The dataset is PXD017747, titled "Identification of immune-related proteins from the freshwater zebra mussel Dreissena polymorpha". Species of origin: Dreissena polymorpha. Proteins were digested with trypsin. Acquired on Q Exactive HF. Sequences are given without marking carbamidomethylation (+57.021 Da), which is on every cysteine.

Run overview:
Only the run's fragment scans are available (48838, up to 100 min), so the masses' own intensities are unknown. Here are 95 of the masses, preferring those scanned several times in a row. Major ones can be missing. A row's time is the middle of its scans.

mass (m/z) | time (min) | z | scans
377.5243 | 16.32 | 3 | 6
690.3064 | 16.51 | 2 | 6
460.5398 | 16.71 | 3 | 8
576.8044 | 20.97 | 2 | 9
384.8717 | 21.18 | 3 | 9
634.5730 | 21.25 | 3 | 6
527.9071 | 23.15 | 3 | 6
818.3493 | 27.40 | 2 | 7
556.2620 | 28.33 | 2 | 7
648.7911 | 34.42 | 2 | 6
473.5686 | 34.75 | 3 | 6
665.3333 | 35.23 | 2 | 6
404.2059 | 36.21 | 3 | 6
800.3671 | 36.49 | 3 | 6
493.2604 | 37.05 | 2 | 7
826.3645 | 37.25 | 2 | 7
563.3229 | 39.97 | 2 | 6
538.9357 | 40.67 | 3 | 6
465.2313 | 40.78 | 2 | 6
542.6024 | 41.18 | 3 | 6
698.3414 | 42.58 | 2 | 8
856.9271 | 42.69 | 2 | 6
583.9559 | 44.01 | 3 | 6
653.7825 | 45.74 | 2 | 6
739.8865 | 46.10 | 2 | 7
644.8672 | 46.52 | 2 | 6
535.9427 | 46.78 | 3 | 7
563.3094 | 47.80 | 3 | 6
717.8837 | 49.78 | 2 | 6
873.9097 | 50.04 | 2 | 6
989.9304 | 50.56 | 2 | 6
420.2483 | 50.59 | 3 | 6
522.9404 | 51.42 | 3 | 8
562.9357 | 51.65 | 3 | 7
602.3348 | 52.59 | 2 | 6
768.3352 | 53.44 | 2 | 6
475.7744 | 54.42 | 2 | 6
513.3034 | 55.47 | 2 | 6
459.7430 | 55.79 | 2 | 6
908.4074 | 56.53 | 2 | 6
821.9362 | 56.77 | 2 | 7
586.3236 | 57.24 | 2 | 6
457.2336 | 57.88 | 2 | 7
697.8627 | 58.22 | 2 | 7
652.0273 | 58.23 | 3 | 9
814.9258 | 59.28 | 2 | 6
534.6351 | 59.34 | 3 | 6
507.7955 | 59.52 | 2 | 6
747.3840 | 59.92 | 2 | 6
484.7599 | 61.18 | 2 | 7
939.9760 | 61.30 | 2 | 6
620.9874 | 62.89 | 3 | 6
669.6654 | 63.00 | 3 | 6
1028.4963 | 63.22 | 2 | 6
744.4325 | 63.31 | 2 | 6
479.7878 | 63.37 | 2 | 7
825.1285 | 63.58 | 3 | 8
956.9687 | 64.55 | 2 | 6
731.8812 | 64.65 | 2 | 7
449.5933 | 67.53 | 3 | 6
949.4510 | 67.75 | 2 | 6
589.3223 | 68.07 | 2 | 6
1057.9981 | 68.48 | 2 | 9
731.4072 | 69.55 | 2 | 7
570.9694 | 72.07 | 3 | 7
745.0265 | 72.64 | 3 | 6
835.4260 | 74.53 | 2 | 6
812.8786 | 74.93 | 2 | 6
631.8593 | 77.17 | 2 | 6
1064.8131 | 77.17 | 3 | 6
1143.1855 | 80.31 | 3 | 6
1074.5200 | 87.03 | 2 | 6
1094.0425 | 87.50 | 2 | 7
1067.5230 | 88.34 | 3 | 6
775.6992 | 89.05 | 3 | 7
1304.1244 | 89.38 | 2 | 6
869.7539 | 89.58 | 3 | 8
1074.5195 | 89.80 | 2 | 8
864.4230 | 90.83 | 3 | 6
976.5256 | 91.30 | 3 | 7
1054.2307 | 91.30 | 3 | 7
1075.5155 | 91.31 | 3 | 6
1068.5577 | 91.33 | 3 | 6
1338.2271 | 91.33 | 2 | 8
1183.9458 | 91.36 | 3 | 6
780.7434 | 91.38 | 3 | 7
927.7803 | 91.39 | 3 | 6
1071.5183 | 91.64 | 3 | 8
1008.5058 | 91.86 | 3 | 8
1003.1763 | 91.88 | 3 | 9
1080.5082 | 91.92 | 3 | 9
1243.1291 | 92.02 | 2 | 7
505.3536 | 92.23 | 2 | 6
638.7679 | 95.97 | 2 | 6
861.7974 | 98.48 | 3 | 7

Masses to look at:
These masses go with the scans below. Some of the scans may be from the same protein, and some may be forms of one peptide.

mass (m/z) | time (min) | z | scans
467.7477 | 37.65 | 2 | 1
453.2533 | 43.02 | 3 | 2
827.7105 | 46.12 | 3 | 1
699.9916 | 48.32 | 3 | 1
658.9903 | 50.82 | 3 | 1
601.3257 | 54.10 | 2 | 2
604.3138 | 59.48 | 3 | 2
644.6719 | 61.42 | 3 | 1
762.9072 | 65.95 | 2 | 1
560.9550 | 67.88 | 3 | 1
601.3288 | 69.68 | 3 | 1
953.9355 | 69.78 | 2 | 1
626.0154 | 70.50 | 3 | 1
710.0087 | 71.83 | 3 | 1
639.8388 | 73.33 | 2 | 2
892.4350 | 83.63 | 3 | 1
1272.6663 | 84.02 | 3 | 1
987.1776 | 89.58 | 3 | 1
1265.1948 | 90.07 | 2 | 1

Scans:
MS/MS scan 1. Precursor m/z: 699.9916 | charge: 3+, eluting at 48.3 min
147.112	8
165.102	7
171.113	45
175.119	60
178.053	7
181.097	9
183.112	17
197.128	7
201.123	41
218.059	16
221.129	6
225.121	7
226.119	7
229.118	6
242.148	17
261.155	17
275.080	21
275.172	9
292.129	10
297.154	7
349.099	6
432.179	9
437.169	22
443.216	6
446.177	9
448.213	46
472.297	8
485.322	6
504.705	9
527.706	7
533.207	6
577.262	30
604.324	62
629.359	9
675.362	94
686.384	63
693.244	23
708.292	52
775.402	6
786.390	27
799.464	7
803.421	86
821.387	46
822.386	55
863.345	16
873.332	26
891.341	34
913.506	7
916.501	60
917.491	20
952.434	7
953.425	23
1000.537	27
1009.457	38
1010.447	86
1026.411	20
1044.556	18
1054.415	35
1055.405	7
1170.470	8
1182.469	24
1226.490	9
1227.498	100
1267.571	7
Top hit: none found

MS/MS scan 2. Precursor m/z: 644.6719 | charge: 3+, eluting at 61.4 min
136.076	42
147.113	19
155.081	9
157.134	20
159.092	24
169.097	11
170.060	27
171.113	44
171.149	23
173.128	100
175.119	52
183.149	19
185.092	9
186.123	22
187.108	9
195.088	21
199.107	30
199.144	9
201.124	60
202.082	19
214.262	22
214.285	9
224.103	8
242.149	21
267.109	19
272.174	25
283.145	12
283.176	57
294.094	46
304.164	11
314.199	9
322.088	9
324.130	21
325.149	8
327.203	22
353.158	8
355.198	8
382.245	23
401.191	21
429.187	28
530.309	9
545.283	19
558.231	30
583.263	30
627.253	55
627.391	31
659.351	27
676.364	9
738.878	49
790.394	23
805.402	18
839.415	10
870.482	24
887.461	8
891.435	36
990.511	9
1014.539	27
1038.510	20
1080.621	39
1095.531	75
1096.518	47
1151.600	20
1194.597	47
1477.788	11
Top hit: TPSGLPGKVGFTMEQLNR
How sure: 99%
Ion assignments: 171.113 (a2), 175.119 (y1), 199.107 (b2), 283.176 (int. PGK), 325.149 (b4-H2O), 355.198 (int. PSGL), 382.245 (int. PGKV), 530.309 (y4), 659.351 (y5), 738.878 (y13++), 790.394 (y6), 891.435 (y7), 1038.510 (y8), 1095.531 (y9), 1194.597 (y10)

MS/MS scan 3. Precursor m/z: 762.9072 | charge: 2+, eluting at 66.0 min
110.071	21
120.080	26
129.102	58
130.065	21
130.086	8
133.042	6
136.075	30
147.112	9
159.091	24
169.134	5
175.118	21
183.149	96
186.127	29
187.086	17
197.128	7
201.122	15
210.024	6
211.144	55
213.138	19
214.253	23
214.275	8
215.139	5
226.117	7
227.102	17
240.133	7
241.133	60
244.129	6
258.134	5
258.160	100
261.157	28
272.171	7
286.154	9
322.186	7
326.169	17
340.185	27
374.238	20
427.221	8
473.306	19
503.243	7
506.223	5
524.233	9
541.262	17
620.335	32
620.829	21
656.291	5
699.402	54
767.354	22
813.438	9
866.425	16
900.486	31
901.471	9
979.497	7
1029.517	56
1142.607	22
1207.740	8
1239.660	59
Top hit: WVPLESNPEVLNK
How sure: 99%
Ion assignments: 129.102 (y1-H2O), 130.086 (y1-NH3), 147.112 (y1), 159.091 (Imm-W), 244.129 (y2-NH3), 258.160 (a2), 261.157 (y2), 286.154 (b2), 326.169 (int. PEV), 340.185 (int. PLE), 374.238 (y3), 473.306 (y4), 541.262 (int. PLESN), 620.335 (y11++), 699.402 (y6), 813.438 (y7), 900.486 (y8), 1029.517 (y9), 1142.607 (y10), 1239.660 (y11)

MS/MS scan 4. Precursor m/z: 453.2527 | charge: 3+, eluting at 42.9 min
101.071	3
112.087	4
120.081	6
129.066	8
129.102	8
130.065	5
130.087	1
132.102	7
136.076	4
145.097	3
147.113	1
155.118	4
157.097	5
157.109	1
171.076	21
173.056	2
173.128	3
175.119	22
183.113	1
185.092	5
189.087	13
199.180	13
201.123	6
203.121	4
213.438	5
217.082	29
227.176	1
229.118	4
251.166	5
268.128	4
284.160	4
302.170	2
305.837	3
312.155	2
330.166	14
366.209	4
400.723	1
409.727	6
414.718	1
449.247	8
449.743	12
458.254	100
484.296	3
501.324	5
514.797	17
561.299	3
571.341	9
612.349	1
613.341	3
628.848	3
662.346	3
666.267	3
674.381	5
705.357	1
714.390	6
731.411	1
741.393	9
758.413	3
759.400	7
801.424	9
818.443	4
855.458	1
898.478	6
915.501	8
Top hit: TDIIPSTEGIRR
How sure: 99%
Ion assignments: 112.087 (Imm-R-NH3), 157.097 (int. PS-CO), 157.109 (y1-H2O), 175.119 (y1), 185.092 (int. PS), 189.087 (a2), 199.180 (int. II-CO), 201.123 (int. DI-CO), 217.082 (b2), 227.176 (int. II), 229.118 (int. DI), 251.166 (y4++), 302.170 (a3), 312.155 (b3-H2O), 330.166 (b3), 366.209 (y6++), 400.723 (y7-H2O++), 409.727 (y7++), 449.247 (y8-H2O++), 449.743 (y8-NH3++), 458.254 (y8++), 484.296 (y4-NH3), 501.324 (y4), 514.797 (y9++), 571.341 (y10++), 613.341 (y5-NH3), 628.848 (y11++), 714.390 (y6-NH3), 731.411 (y6), 801.424 (y7-NH3), 818.443 (y7), 898.478 (y8-NH3), 915.501 (y8)

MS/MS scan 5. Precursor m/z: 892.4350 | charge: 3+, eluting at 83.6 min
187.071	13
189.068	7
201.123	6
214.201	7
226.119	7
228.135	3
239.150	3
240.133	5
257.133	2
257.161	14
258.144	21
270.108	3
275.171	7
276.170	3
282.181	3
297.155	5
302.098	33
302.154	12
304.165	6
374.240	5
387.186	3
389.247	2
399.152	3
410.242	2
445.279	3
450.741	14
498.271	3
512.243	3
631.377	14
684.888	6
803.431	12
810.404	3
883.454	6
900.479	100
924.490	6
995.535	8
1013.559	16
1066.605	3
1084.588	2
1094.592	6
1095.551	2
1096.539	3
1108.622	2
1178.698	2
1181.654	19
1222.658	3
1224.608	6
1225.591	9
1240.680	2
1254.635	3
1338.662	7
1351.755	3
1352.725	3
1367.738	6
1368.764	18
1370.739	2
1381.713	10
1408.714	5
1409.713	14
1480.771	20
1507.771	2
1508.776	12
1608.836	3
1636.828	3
Top hit: GMLLNGMDVNYDGNPALPGDELLTR
How sure: 90%
Ion assignments: 189.068 (b2), 228.135 (int. LN), 270.108 (int. PGD), 276.170 (y2), 282.181 (int. PAL), 302.098 (int. GDE), 302.154 (b3), 389.247 (y3), 399.152 (int. PGDE), 450.741 (y8++), 498.271 (y9-H2O++), 631.377 (y5), 803.431 (y7), 883.454 (y8-NH3), 900.479 (y8), 995.535 (y9-H2O), 1013.559 (y9), 1066.605 (y10-H2O), 1084.588 (y10), 1181.654 (y11), 1352.725 (y13)

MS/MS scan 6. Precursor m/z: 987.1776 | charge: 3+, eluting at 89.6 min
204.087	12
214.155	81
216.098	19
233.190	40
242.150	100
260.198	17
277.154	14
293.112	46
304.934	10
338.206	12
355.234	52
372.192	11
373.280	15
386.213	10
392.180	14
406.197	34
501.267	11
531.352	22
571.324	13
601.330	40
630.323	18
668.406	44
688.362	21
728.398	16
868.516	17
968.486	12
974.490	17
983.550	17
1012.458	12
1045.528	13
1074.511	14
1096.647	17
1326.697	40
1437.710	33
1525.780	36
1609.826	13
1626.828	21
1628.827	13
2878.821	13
Top hit: unassigned

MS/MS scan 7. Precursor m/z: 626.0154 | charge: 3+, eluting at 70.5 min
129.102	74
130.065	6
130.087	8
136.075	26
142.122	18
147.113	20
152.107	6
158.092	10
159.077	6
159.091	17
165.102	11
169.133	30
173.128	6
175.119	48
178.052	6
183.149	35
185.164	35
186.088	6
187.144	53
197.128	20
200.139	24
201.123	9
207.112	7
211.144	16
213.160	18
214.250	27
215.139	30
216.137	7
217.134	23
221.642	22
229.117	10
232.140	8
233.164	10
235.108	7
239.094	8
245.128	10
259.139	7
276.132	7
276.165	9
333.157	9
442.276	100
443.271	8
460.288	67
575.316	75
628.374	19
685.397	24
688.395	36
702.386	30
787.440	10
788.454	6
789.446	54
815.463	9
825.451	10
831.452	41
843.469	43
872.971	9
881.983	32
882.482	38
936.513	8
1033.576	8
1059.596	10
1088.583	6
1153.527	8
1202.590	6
Top hit: LTGGLRGTSPFTLDALTR
How sure: 99%
Ion assignments: 158.092 (y1-NH3), 159.077 (int. TG), 175.119 (y1), 187.144 (a2), 197.128 (b2-H2O), 201.123 (int. LD-CO), 215.139 (b2), 217.134 (int. PF-CO), 221.642 (y4-H2O++), 229.117 (int. LD), 245.128 (int. PF), 259.139 (y2-NH3), 276.165 (y2), 442.276 (y4-H2O), 460.288 (y4), 575.316 (y5), 688.395 (y6), 789.446 (y7), 825.451 (b9-H2O), 831.452 (y16++), 843.469 (b9), 872.971 (y17-H2O++), 881.983 (y17++), 882.482 (y17++ isotope), 936.513 (y8), 1033.576 (y9)

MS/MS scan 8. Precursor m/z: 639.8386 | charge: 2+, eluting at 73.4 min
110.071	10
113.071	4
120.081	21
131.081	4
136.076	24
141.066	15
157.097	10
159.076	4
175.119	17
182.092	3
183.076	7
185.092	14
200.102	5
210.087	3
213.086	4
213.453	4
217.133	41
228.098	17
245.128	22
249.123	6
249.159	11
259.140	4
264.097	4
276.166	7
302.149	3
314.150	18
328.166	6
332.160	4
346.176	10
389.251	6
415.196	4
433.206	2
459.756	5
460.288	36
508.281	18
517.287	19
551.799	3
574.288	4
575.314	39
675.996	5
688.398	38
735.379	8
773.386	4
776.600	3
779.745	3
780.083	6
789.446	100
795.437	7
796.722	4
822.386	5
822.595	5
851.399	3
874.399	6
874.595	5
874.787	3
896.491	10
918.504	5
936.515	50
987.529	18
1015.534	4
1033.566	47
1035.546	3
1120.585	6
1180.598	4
Compared with scan 7, this peptide measures about 597.36 Da lighter. Shared peaks include that scan's y1, y2, y4, y5, y6, y7, y8 and y9.
Top hit: GTSPFTLDALTR
How sure: 99%
Ion assignments: 120.081 (Imm-F), 131.081 (a2), 141.066 (b2-H2O), 157.097 (int. SP-CO), 159.076 (b2), 175.119 (y1), 185.092 (int. SP), 217.133 (int. PF-CO), 228.098 (b3-H2O), 245.128 (int. PF), 249.123 (int. FT), 259.140 (y2-NH3), 276.166 (y2), 314.150 (int. SPF-H2O), 328.166 (int. PFT-H2O), 332.160 (int. SPF), 346.176 (int. PFT), 389.251 (y3), 433.206 (int. TSPF), 459.756 (y8-H2O++), 460.288 (y4), 508.281 (y9-H2O++), 517.287 (y9++), 551.799 (y10-H2O++), 574.288 (int. PFTLD), 575.314 (y5), 688.398 (y6), 789.446 (y7), 918.504 (y8-H2O), 936.515 (y8), 1033.566 (y9)

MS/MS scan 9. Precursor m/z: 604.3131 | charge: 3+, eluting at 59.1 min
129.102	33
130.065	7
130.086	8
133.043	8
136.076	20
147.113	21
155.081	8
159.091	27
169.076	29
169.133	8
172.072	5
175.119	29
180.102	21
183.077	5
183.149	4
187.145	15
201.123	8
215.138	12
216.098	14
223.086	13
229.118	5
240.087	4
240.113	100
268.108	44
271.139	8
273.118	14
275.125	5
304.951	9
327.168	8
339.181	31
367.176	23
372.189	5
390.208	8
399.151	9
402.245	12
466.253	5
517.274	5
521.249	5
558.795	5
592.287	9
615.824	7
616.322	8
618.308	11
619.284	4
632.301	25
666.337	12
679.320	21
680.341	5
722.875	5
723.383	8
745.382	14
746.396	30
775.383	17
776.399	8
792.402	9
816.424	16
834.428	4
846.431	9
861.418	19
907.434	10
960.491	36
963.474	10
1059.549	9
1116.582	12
Top hit: TSLRGTAEFTIDDLNR as its M+2 isotope
How sure: 90%
Ion assignments: 175.119 (y1), 402.245 (y3), 517.274 (y4), 632.301 (y5), 745.382 (y6), 816.424 (b8), 846.431 (y7), 963.474 (b9)

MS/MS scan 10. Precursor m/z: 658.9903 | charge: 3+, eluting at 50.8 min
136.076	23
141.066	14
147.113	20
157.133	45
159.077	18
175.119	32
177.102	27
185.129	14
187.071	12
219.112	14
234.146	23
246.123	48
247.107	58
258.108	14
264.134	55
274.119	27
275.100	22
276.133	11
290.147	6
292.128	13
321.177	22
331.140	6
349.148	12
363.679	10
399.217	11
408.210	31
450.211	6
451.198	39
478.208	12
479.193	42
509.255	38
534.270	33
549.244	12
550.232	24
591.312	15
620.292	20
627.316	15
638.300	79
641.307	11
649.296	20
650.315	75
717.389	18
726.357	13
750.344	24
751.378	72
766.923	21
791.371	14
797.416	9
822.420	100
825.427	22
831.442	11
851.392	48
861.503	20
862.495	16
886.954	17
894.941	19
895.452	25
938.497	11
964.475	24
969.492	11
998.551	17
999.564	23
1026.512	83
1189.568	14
Top hit: GEPAQRGDTVLTTDMIDR
How sure: 90%
Ion assignments: 159.077 (a2), 175.119 (y1), 187.071 (b2), 290.147 (y2), 534.270 (y4), 649.296 (y5), 750.344 (y6), 851.392 (y7), 894.941 (y16++), 964.475 (y8)
Likely interfering peptide: QYGFAIETSSSK/2 at m/z 659.32, with 147.113 (y1), 234.146 (y2), 292.128 (b2), 321.177 (y3), 349.148 (b3), 408.210 (y4), 509.255 (y5), 638.300 (y6), 751.378 (y7), 822.420 (y8), 969.492 (y9), 1026.512 (y10), 1189.568 (y11)

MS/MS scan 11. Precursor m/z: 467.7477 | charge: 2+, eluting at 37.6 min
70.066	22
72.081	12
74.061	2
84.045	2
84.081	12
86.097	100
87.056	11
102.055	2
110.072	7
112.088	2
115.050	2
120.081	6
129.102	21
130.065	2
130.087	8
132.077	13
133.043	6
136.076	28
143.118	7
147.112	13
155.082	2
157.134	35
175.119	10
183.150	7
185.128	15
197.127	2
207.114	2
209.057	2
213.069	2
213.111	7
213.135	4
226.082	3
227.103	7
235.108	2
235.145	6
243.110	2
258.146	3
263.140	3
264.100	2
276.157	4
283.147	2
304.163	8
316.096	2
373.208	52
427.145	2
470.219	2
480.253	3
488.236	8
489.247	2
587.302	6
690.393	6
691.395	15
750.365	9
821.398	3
Top hit: LAYVDPEK
How sure: 99%
Ion assignments: 70.066 (Imm-P), 72.081 (Imm-V), 84.045 (Imm-E-H2O), 84.081 (Imm-K-NH3), 86.097 (Imm-L/I), 102.055 (Imm-E), 129.102 (y1-H2O), 130.087 (y1-NH3), 136.076 (Imm-Y), 147.112 (y1), 157.134 (a2), 185.128 (b2), 207.114 (int. AY-CO), 227.103 (int. PE), 235.108 (int. AY), 235.145 (int. YV-CO), 258.146 (y2-H2O), 263.140 (int. YV), 276.157 (y2), 373.208 (y3), 470.219 (y4-H2O), 488.236 (y4), 587.302 (y5), 750.365 (y6), 821.398 (y7)

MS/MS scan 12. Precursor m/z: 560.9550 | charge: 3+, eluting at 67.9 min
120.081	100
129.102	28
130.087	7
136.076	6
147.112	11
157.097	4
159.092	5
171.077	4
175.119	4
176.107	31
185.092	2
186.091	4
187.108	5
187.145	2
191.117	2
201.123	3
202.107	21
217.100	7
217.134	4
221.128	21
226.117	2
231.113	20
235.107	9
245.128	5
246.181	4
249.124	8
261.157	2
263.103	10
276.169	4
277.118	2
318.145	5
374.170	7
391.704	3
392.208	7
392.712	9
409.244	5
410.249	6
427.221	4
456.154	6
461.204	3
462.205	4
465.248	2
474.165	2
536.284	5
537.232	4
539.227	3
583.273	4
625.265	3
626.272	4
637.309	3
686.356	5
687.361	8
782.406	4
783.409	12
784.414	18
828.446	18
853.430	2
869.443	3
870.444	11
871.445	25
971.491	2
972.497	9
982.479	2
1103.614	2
Top hit: FDVSEFKPDEIQVK
How sure: 90%
Ion assignments: 120.081 (Imm-F), 129.102 (y1-H2O), 130.087 (y1-NH3), 147.112 (y1), 235.107 (a2), 246.181 (y2), 263.103 (b2), 583.273 (int. PDEIQ), 828.446 (y7), 1103.614 (y9)

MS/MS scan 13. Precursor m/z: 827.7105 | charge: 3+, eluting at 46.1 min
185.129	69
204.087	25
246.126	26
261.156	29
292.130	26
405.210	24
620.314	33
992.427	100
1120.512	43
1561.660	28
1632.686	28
Top hit: AISSYQQAADYYKGEESNASGNK
How sure: 90%
Ion assignments: 185.129 (b2), 261.156 (y2), 292.130 (int. YQ), 405.210 (y4), 992.427 (y10), 1120.512 (y11), 1561.660 (y14), 1632.686 (y15)

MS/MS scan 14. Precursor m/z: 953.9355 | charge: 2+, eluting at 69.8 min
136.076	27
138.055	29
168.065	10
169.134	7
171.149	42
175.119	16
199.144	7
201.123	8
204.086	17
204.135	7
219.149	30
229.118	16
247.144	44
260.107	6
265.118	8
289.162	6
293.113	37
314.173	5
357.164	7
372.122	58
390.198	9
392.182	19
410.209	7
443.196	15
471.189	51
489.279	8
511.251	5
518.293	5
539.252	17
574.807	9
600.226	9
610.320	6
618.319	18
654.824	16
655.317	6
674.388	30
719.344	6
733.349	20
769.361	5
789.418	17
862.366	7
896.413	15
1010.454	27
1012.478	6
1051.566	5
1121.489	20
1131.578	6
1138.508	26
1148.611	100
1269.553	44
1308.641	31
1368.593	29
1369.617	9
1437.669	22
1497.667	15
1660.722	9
Top hit: FVYEVMQNYDETVNR
How sure: 99%
Ion assignments: 136.076 (Imm-Y), 175.119 (y1), 219.149 (a2), 247.144 (b2), 289.162 (y2), 392.182 (int. VYE), 410.209 (b3), 489.279 (y4), 539.252 (b4), 618.319 (y5), 733.349 (y6), 769.361 (b6), 896.413 (y7), 1010.454 (y8), 1121.489 (y9-NH3), 1138.508 (y9), 1269.553 (y10), 1497.667 (y12), 1660.722 (y13)

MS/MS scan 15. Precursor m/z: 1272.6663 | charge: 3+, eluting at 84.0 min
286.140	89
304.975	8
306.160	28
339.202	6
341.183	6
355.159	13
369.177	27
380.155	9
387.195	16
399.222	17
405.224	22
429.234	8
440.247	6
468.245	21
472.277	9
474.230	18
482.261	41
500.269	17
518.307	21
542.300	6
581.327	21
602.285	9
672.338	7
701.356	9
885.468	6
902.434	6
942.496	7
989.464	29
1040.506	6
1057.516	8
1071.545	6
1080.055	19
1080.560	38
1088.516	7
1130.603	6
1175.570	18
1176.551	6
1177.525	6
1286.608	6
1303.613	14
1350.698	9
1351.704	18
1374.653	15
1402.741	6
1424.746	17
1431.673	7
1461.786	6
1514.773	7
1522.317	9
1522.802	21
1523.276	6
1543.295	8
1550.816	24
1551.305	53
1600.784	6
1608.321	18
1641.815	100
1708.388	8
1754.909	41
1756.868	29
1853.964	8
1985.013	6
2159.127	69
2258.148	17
Top hit: DGILTVDGPVFSNQLVPAHVLPIQQSVSNSVQSPDR as its M+2 isotope
How sure: 99%
Ion assignments: 286.140 (b3), 339.202 (int. PIQ), 369.177 (int. VDGP), 387.195 (y3), 399.222 (b4), 405.224 (int. VPAH), 429.234 (int. LTVD), 472.277 (a5), 474.230 (y4), 482.261 (b5-H2O), 500.269 (b5), 518.307 (int. PAHVL), 581.327 (b6-H2O), 602.285 (y5), 701.356 (y6), 902.434 (y8), 989.464 (y9), 1071.545 (y20-NH3++), 1080.055 (y20++), 1080.560 (y20++ isotope), 1088.516 (y10), 1175.570 (y11), 1286.608 (y12-NH3), 1303.613 (y12), 1350.698 (y25++), 1431.673 (y13), 1522.317 (y28++), 1550.816 (y29++), 1551.305 (y29++ isotope), 1608.321 (y30++), 1641.815 (y15), 1708.388 (y32++), 1754.909 (y16), 1853.964 (y17), 2159.127 (y20), 2258.148 (y21)

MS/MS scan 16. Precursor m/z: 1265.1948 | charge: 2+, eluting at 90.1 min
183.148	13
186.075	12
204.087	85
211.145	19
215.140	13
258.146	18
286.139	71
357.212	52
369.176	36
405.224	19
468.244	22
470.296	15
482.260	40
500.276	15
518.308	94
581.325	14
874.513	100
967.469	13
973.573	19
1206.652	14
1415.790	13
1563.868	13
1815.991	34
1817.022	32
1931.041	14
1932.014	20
Top hit: DGILTVDGPVFSNQLVPAHVLPIQ
How sure: 90%
Ion assignments: 183.148 (int. LP-CO), 211.145 (int. LP), 215.140 (int. LT), 258.146 (a3), 286.139 (b3), 357.212 (y3), 369.176 (int. VDGP), 405.224 (int. VPAH), 470.296 (y4), 482.260 (b5-H2O), 500.276 (b5), 518.308 (int. PAHVL), 581.325 (b6-H2O), 874.513 (y8), 973.573 (y9), 1415.790 (y13), 1815.991 (y17), 1931.041 (y18)

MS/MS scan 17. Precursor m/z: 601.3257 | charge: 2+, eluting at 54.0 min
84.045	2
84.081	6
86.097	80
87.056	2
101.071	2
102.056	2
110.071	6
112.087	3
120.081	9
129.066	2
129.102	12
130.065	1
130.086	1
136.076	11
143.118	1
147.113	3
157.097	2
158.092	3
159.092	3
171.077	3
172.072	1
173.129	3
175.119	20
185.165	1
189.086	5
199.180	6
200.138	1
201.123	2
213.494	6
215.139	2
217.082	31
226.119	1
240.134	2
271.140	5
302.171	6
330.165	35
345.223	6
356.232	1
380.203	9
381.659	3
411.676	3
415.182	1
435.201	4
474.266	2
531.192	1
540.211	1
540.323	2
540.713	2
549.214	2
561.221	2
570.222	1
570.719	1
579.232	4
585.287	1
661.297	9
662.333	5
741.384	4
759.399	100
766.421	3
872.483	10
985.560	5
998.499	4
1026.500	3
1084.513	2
Against scan 4, the neutral mass is about 156.10 Da lighter. Recurring here: that scan's b2, b3 and y1. Shifted by that mass, divided by the ion's charge: that scan's y4 to 345.223 (y3 here), y8 to 759.399 (y7 here), y8++ to 380.203 (y7++ here).
Top hit: TDIIPSTEGIR
How sure: 99%
Ion assignments: 84.045 (Imm-E-H2O), 86.097 (Imm-L/I), 102.056 (Imm-E), 112.087 (Imm-R-NH3), 158.092 (y1-NH3), 175.119 (y1), 189.086 (a2), 217.082 (b2), 302.171 (a3), 330.165 (b3), 345.223 (y3), 380.203 (y7++), 415.182 (int. PSTE), 474.266 (y4), 585.287 (int. PSTEGI), 741.384 (y7-H2O), 759.399 (y7), 872.483 (y8), 985.560 (y9)

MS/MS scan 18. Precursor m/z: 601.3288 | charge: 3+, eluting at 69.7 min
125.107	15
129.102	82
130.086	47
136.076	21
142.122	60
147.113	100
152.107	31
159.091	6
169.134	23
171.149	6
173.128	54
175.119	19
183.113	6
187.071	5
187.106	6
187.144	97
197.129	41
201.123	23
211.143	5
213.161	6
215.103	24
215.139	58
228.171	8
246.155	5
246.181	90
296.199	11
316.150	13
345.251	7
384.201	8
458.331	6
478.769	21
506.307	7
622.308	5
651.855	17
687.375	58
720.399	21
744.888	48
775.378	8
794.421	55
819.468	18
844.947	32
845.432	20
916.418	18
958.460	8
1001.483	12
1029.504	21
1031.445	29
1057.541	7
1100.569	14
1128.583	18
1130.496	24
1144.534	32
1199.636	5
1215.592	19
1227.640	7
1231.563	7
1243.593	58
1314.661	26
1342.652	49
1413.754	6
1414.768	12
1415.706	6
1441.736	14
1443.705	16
Top hit: LTVDAGEFRPEELVVK
How sure: 99%
Ion assignments: 129.102 (y1-H2O), 130.086 (y1-NH3), 147.113 (y1), 173.128 (y3++), 183.113 (int. TV-H2O), 187.071 (int. DA), 187.106 (int. VD-CO), 187.144 (a2), 197.129 (b2-H2O), 201.123 (int. TV), 213.161 (int. LV), 215.103 (int. VD), 215.139 (b2), 228.171 (y2-H2O), 246.181 (y2), 296.199 (b3-H2O), 316.150 (int. TVD), 345.251 (y3), 458.331 (y4), 651.855 (y11++), 687.375 (y12++), 744.888 (y13++), 794.421 (y14++), 844.947 (y15++), 1215.592 (b11)

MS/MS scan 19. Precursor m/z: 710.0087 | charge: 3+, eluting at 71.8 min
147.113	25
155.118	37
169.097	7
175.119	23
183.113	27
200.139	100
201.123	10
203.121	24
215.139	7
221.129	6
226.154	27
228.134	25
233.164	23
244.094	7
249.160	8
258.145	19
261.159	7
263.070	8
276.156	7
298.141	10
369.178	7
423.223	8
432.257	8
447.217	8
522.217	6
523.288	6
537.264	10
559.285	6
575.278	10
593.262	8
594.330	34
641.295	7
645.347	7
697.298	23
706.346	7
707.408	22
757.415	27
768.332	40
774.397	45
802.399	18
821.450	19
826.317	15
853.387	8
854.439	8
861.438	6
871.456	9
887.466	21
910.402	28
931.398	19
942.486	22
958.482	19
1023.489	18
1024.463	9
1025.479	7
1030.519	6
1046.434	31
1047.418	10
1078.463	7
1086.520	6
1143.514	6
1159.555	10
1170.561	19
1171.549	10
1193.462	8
Top hit: HHVSIAEIYENELADMEK
How sure: 90%
Ion assignments: 147.113 (y1), 258.145 (y2-H2O), 276.156 (y2), 522.217 (y4), 593.262 (y5), 645.347 (b6), 706.346 (y6), 774.397 (b7), 887.466 (b8), 1078.463 (y9)

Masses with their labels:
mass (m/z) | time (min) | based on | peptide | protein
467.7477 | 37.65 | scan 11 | LAYVDPEK | STI1/HOP DP domain-containing protein (A0A9D4QVU0)
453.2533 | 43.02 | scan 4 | TDIIPSTEGIRR | Uncharacterized protein (A0A9D4CCR3)
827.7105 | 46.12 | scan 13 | AISSYQQAADYYKGEESNASGNK | Alpha-soluble NSF attachment protein (A0A9D4R8J9)
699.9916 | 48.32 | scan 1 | no label | -
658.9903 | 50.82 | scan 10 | GEPAQRGDTVLTTDMIDR | Uncharacterized protein (A0A9D4CCR3)
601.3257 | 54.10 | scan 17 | TDIIPSTEGIR | Uncharacterized protein (A0A9D4CCR3)
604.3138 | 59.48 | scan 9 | TSLRGTAEFTIDDLNR as its M+2 isotope | Uncharacterized protein (A0A9D4CCR3)
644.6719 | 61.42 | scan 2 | TPSGLPGKVGFTMEQLNR | Uncharacterized protein (A0A9D4CCR3)
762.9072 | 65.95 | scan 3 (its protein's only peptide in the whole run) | WVPLESNPEVLNK | Ubiquitin carboxyl-terminal hydrolase (A0A9D4HD88) (rests on one peptide)
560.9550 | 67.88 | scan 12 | FDVSEFKPDEIQVK | SHSP domain-containing protein (A0A9D4RWX0)
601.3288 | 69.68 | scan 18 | LTVDAGEFRPEELVVK | SHSP domain-containing protein (A0A9D4RWX0)
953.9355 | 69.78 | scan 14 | FVYEVMQNYDETVNR | Ferritin (A0A9D4EZQ9)
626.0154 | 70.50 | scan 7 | LTGGLRGTSPFTLDALTR | Uncharacterized protein (A0A9D4CCR3)
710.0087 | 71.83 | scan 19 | HHVSIAEIYENELADMEK | Alpha-soluble NSF attachment protein (A0A9D4R8J9)
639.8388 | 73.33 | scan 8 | GTSPFTLDALTR | Uncharacterized protein (A0A9D4CCR3)
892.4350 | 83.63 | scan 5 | GMLLNGMDVNYDGNPALPGDELLTR | Uncharacterized protein (A0A9D4CCR3)
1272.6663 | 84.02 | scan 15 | DGILTVDGPVFSNQLVPAHVLPIQQSVSNSVQSPDR as its M+2 isotope | SHSP domain-containing protein (A0A9D4RWX0)
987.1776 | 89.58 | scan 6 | no label | -
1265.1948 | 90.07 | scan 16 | DGILTVDGPVFSNQLVPAHVLPIQ | SHSP domain-containing protein (A0A9D4RWX0)

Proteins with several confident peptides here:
- Scans 2, 4, 5, 7, 8, 9, 10 and 17: 8 peptides of Uncharacterized protein (DPMN_064730, A0A9D4CCR3). These scans cover residues 44-55, 176-191, 194-218, 234-251, 267-284 and 298-315 of its 392 residues.
- Scans 12, 15, 16 and 18: 4 peptides of SHSP domain-containing protein (DPMN_007994, A0A9D4RWX0). These scans cover residues 91-104, 151-186 and 210-225 of its 325 residues.
- Scans 13 and 19: 2 peptides of Alpha-soluble NSF attachment protein (DPMN_101682, A0A9D4R8J9). These scans cover residues 121-161 of its 291 residues.